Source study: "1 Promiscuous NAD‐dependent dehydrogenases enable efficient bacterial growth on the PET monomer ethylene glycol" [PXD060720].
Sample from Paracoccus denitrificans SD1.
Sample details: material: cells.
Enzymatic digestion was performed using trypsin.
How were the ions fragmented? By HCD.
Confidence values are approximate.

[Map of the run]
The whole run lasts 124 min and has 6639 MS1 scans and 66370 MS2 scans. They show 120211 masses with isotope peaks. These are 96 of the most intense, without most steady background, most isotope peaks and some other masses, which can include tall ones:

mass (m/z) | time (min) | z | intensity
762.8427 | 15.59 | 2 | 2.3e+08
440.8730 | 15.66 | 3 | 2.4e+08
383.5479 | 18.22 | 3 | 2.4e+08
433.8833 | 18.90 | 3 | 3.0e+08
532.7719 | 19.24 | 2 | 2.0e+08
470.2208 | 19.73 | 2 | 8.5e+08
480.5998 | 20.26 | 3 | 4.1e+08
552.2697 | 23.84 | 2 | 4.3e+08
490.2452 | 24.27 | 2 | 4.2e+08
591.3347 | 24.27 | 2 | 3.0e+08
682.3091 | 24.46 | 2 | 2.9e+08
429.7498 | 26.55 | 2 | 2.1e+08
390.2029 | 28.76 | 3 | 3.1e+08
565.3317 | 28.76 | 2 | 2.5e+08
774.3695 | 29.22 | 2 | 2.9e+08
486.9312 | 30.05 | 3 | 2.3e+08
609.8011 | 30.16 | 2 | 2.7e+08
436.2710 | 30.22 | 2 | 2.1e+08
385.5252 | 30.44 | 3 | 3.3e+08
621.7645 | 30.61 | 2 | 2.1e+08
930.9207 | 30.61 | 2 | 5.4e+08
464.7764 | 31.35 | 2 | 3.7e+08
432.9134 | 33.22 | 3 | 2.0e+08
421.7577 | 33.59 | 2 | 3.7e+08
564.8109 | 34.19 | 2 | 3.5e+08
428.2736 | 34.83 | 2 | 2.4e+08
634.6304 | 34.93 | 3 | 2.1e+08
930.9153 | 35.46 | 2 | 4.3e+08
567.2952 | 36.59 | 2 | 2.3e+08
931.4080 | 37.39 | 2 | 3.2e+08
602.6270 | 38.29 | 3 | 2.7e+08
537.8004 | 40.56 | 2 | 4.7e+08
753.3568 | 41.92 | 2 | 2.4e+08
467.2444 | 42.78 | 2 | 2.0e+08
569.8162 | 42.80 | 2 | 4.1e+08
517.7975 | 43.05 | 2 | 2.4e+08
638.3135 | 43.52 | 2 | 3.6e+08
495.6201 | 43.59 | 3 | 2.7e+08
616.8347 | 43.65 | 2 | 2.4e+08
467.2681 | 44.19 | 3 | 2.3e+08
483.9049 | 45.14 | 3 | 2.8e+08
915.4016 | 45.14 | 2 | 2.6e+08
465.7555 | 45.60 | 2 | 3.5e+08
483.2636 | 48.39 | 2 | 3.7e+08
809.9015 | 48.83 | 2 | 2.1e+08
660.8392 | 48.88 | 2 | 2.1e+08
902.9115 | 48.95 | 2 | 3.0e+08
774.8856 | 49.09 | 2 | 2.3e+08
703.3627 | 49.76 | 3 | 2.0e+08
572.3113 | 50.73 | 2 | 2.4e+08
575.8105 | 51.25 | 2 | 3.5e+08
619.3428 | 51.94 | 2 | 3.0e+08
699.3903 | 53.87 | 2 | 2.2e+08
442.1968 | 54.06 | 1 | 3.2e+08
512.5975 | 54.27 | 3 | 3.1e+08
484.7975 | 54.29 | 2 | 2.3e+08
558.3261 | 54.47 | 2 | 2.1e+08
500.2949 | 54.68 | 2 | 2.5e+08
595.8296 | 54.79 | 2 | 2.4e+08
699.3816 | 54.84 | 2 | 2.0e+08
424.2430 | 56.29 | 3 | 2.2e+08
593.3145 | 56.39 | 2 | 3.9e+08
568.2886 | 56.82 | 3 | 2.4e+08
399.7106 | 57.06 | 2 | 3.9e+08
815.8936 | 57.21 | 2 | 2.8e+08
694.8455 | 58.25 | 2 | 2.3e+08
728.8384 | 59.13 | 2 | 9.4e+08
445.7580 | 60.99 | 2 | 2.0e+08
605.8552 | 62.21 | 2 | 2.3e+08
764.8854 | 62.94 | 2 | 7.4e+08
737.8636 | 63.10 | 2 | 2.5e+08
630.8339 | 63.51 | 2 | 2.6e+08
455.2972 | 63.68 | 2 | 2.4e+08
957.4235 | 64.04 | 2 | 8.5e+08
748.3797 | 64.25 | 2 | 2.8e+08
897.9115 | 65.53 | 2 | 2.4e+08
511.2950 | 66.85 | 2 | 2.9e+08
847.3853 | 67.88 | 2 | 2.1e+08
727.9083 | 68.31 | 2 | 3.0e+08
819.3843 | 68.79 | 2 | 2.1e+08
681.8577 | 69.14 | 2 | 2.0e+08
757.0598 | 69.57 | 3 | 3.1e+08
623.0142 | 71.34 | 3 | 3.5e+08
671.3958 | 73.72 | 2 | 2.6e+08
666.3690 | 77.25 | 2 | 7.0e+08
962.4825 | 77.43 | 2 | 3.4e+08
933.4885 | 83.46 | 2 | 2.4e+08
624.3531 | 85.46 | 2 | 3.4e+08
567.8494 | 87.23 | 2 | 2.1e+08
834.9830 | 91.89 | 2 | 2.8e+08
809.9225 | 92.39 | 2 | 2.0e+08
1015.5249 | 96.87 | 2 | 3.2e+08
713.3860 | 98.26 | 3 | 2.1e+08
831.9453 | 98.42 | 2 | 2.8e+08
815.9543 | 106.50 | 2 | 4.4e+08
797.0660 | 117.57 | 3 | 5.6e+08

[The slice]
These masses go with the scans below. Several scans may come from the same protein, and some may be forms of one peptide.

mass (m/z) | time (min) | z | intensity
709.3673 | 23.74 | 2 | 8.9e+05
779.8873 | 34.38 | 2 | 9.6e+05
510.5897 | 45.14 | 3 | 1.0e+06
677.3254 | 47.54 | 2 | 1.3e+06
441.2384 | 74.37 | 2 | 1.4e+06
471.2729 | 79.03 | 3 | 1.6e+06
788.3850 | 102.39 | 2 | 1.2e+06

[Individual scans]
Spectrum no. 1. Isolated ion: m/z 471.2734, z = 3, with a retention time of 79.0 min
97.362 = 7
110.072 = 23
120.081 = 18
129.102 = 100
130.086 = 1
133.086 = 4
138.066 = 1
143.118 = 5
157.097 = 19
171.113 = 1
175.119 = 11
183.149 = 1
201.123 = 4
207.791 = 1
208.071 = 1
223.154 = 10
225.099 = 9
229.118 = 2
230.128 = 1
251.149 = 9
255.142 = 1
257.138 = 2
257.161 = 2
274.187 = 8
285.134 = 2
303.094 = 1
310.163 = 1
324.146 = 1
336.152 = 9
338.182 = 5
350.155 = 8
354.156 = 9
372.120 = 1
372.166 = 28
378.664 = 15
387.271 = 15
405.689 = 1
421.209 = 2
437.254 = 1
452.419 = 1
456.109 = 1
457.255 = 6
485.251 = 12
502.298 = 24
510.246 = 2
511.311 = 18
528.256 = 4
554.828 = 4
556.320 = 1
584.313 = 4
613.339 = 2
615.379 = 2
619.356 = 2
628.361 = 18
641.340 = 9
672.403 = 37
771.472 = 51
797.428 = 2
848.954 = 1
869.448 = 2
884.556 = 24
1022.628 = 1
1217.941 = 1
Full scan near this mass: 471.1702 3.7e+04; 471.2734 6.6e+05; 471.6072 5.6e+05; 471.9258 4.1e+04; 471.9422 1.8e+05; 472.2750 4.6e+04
Peptide call: GVFSHIVGIDIVR 0.99
Ion assignments:
  110.072 imm(H)
  120.081 imm(F)
  129.102 a2
  143.118 internal GI-CO
  157.097 b2
  171.113 internal GI
  175.119 y1
  201.123 internal ID-CO
  223.154 internal HI-CO
  225.099 internal SH
  229.118 internal ID
  251.149 internal HI
  257.161 y2-NH3
  274.187 y2
  338.182 internal SHI
  354.156 internal FSH-H2O
  372.166 internal FSH
  387.271 y3
  437.254 internal SHIV
  485.251 internal FSHI
  502.298 y4
  510.246 b5-H2O
  511.311 y9++
  528.256 b5
  554.828 y10++
  615.379 y5
  619.356 b12++
  628.361 y11++
  641.340 b6
  672.403 y6
  771.472 y7
  797.428 b8
  884.556 y8

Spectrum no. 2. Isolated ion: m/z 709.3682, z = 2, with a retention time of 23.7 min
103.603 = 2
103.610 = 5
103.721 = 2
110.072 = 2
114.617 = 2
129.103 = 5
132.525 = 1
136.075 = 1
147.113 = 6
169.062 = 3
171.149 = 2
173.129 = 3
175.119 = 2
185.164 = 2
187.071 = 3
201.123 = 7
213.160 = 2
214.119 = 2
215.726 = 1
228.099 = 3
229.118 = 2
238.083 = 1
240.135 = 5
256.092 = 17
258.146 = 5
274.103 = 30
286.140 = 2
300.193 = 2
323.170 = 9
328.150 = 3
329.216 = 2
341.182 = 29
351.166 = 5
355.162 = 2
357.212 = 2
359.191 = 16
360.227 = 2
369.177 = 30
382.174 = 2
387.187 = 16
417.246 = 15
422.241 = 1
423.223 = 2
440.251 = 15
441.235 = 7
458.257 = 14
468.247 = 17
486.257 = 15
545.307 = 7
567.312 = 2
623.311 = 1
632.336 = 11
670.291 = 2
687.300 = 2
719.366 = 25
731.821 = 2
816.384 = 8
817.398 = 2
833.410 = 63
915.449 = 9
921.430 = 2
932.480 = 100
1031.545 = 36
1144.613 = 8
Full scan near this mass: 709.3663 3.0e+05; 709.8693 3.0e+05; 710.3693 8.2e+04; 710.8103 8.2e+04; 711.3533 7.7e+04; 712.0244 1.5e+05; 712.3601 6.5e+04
Peptide call: EGSLVVNSSQGGGVK 0.99
Ion assignments:
  129.103 y1-H2O
  147.113 y1
  169.062 b2-H2O
  173.129 internal SL-CO
  185.164 internal LV-CO
  187.071 b2
  201.123 internal SL
  213.160 internal LV
  214.119 internal VN
  240.135 internal GSL-H2O
  256.092 b3-H2O
  258.146 internal GSL
  274.103 b3
  300.193 internal SLV
  357.212 internal GSLV
  359.191 a4
  360.227 y4
  369.177 b4-H2O
  387.187 b4
  417.246 y5
  458.257 a5
  468.247 b5-H2O
  486.257 b5
  545.307 y6
  567.312 b6-H2O
  632.336 y7
  719.366 y8
  816.384 y9-NH3
  833.410 y9
  915.449 y10-NH3
  932.480 y10
  1031.545 y11

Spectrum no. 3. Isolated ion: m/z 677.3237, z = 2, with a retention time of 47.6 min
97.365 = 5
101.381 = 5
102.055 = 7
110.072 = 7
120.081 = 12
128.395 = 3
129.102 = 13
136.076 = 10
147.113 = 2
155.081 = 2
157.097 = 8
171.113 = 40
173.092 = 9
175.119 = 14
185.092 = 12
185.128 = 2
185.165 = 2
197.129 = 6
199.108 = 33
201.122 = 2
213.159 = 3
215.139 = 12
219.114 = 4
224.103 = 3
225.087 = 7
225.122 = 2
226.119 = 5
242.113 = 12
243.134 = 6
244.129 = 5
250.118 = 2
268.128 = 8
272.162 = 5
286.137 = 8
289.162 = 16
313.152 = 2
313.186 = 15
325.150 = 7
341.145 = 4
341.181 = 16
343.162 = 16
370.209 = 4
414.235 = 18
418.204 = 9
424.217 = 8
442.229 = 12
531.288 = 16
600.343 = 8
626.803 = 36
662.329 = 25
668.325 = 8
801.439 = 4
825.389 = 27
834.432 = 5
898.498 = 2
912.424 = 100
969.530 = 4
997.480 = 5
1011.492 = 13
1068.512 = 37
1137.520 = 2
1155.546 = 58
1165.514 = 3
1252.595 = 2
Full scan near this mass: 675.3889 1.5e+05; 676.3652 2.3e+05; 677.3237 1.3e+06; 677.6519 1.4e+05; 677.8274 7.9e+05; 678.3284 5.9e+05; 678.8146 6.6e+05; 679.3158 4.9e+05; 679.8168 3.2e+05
Peptide call: TPSGVSYMLENR 0.99
Ion assignments:
  102.055 imm(E)
  129.102 internal GV-CO
  136.076 imm(Y)
  157.097 internal GV
  171.113 a2
  175.119 y1
  185.092 internal PS
  199.108 b2
  215.139 internal LE-CO
  224.103 internal PSG-H2O
  225.122 internal LE-H2O
  226.119 internal SGV-H2O
  242.113 internal PSG
  243.134 internal LE
  244.129 internal SGV
  268.128 b3-H2O
  286.137 b3
  289.162 y2
  325.150 b4-H2O
  341.181 internal PSGV
  343.162 b4
  414.235 a5
  418.204 y3
  424.217 b5-H2O
  442.229 b5
  531.288 y4
  626.803 y11++
  662.329 y5
  668.325 prec-H2O++
  825.389 y6
  912.424 y7
  1011.492 y8
  1068.512 y9
  1155.546 y10
  1252.595 y11

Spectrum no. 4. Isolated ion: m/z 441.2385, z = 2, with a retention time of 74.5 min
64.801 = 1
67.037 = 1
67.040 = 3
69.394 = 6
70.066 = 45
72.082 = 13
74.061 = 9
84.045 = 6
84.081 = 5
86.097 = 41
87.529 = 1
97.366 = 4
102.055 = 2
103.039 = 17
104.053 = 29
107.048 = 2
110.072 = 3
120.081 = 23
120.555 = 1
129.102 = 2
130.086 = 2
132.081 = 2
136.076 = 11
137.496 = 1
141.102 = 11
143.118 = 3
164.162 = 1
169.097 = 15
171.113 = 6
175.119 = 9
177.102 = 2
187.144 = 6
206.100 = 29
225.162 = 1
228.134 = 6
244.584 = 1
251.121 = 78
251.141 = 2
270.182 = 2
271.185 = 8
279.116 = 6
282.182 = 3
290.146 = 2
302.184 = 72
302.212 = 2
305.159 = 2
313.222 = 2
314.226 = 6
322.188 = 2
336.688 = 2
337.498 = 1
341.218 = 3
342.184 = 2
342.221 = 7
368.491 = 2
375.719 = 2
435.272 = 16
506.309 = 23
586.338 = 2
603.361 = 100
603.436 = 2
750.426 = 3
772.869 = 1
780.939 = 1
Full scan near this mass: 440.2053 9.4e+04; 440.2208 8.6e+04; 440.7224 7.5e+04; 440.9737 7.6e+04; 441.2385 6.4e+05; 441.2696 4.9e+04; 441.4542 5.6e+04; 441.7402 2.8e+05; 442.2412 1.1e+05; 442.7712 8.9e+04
Peptide call: MFPALFR 0.99
Ion assignments:
  70.066 imm(P)
  86.097 imm(L/I)
  104.053 imm(M)
  120.081 imm(F)
  141.102 internal PA-CO
  169.097 internal PA
  175.119 y1
  251.121 a2
  279.116 b2
  282.182 internal PAL
  302.184 y5++
  305.159 y2-NH3
  322.188 y2
  375.719 y6++
  435.272 y3
  506.309 y4
  586.338 y5-NH3
  603.361 y5
  750.426 y6

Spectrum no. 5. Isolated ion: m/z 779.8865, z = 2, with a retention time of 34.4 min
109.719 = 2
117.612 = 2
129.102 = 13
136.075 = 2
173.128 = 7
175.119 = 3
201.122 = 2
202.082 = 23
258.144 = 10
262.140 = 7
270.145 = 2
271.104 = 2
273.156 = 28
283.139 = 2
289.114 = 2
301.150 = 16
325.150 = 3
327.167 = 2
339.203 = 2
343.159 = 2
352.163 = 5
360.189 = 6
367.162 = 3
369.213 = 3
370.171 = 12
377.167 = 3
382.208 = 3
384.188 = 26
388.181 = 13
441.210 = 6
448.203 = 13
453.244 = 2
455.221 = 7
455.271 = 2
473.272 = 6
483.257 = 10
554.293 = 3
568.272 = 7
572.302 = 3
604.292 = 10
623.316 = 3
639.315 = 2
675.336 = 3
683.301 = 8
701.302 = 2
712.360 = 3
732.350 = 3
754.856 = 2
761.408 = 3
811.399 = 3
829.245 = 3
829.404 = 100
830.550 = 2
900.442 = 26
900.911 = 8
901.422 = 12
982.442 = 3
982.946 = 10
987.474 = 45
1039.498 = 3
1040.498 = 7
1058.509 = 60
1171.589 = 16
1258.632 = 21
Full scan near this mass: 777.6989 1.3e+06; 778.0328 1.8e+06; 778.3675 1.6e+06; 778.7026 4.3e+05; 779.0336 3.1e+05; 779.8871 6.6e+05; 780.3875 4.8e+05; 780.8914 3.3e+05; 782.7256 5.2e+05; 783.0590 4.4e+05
Peptide call: SGGVSIASAPGAGVADDK 0.99
Ion assignments:
  129.102 y1-H2O
  173.128 internal SI-CO
  201.122 internal SI
  202.082 b3
  262.140 y2
  273.156 a4
  283.139 b4-H2O
  301.150 b4
  327.167 internal ASAP
  343.159 internal GVAD
  360.189 a5
  370.171 b5-H2O
  377.167 y3
  382.208 internal PGAGV
  388.181 b5
  448.203 y4
  453.244 internal PGAGVA
  483.257 b6-H2O
  554.293 b7-H2O
  572.302 b7
  604.292 y6
  675.336 y7
  712.360 b9-H2O
  732.350 y8
  811.399 y9-H2O
  829.404 y9
  900.442 y10
  987.474 y11
  1040.498 y12-H2O
  1058.509 y12
  1171.589 y13
  1258.632 y14

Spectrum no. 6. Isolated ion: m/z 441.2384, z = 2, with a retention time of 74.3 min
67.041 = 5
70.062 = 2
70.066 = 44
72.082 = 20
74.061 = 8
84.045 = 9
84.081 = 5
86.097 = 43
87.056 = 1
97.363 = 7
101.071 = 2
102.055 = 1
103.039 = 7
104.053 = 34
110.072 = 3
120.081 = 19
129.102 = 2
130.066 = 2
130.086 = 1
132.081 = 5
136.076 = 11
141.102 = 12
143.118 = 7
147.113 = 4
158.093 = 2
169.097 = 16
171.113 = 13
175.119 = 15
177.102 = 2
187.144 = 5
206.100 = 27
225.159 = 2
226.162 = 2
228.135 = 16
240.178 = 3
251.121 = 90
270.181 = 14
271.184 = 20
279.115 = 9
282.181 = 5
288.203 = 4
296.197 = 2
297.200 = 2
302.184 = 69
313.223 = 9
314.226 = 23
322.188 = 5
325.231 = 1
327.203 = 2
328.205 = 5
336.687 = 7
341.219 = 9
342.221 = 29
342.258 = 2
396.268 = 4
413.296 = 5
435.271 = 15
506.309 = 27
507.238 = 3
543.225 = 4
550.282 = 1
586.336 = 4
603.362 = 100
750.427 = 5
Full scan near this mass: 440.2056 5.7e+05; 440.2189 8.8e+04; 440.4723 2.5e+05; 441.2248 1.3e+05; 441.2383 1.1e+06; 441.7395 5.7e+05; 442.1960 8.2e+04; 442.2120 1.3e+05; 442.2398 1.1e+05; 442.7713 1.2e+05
Same precursor as scan 4 and at about the same time. Recurring here: scan 4's b2, y1, y2, y3, y4, y5, y5++ and y6.
Peptide call: MFPALFR 0.99
Ion assignments:
  70.066 imm(P)
  86.097 imm(L/I)
  104.053 imm(M)
  120.081 imm(F)
  141.102 internal PA-CO
  158.093 y1-NH3
  169.097 internal PA
  175.119 y1
  251.121 a2
  279.115 b2
  282.181 internal PAL
  302.184 y5++
  322.188 y2
  435.271 y3
  506.309 y4
  586.336 y5-NH3
  603.362 y5
  750.427 y6

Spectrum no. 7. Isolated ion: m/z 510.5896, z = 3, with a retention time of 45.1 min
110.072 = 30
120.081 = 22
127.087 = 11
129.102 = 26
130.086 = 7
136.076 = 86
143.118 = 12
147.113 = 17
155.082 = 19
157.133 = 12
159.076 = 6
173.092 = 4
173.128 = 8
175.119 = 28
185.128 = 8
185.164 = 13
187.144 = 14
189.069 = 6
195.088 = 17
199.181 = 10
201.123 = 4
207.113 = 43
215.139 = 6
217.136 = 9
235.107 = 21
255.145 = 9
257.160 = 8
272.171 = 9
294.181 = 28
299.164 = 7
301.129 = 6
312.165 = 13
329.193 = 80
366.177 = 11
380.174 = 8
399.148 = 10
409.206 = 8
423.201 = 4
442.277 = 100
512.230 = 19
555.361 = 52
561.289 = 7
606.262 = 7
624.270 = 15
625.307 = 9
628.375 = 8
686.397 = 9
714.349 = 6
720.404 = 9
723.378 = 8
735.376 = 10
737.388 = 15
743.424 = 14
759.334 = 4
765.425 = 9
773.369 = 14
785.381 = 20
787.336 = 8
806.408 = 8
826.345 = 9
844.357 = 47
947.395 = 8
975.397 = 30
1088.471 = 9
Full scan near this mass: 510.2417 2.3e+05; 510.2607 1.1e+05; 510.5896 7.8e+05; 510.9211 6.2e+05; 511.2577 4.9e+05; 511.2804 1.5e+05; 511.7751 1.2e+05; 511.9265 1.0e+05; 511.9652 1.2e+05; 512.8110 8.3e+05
Peptide call: EVHGSGGYGMLIGPR 0.99
Ion assignments:
  110.072 imm(H)
  127.087 internal GP-CO
  136.076 imm(Y)
  155.082 internal GP
  175.119 y1
  189.069 internal GM
  195.088 internal HG
  201.123 a2
  255.145 y2-NH3
  272.171 y2
  312.165 y3-NH3
  329.193 y3
  366.177 b3
  423.201 b4
  442.277 y4
  555.361 y5
  606.262 b7-H2O
  624.270 b7
  686.397 y6
  743.424 y7
  787.336 b8
  826.345 b9-H2O
  844.357 b9
  975.397 b10

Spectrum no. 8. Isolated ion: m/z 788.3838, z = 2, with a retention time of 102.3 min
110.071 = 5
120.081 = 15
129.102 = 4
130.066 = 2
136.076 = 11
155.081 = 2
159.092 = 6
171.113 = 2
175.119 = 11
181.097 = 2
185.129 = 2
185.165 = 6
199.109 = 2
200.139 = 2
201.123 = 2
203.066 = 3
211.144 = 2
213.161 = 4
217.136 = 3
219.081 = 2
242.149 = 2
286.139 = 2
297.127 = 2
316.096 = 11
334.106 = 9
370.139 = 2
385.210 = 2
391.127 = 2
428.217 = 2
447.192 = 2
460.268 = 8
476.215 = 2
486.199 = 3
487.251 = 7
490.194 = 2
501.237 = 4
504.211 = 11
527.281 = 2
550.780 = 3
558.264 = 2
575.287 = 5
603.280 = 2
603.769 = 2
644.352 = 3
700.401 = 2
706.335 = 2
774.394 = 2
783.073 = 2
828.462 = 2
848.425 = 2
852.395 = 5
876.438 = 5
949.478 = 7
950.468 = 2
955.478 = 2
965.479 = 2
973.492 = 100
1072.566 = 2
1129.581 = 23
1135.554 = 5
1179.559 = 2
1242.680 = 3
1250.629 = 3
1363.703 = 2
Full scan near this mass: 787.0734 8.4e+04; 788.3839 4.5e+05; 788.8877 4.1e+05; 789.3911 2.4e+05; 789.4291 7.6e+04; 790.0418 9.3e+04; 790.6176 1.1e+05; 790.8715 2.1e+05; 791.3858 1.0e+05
Peptide call: DSMLGVPGLMDVWR 0.99
Ion assignments:
  155.081 internal PG
  159.092 imm(W)
  171.113 internal LG
  175.119 y1
  203.066 b2
  219.081 internal SM
  316.096 b3-H2O
  334.106 b3
  447.192 b4
  460.268 y3
  476.215 a5
  486.199 b5-H2O
  487.251 y8++
  504.211 b5
  558.264 y4-NH3
  575.287 y4
  603.280 b6
  706.335 y5
  876.438 y7
  955.478 y8-H2O
  973.492 y8
  1072.566 y9
  1129.581 y10
  1242.680 y11

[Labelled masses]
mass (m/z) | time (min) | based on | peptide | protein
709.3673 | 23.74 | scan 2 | EGSLVVNSSQGGGVK | Circularly permuted ATP-grasp type 2 domain-containing protein (A1B091)
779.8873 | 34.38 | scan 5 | SGGVSIASAPGAGVADDK | Circularly permuted ATP-grasp type 2 domain-containing protein (A1B091)
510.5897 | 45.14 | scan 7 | EVHGSGGYGMLIGPR | Circularly permuted ATP-grasp type 2 domain-containing protein (A1B091)
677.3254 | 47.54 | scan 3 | TPSGVSYMLENR | Circularly permuted ATP-grasp type 2 domain-containing protein (A1B091)
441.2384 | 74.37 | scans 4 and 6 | MFPALFR | Circularly permuted ATP-grasp type 2 domain-containing protein (A1B091)
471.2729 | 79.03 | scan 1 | GVFSHIVGIDIVR | Circularly permuted ATP-grasp type 2 domain-containing protein (A1B091)
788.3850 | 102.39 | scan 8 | DSMLGVPGLMDVWR | Circularly permuted ATP-grasp type 2 domain-containing protein (A1B091)

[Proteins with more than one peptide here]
- Scans 1, 2, 3, 4, 5, 6, 7 and 8: 7 peptides of Circularly permuted ATP-grasp type 2 domain-containing protein (Pden_0823, A1B091). These scans cover residues 134-146, 161-172, 178-184, 286-317, 365-379 and 449-463 of its 470 residues.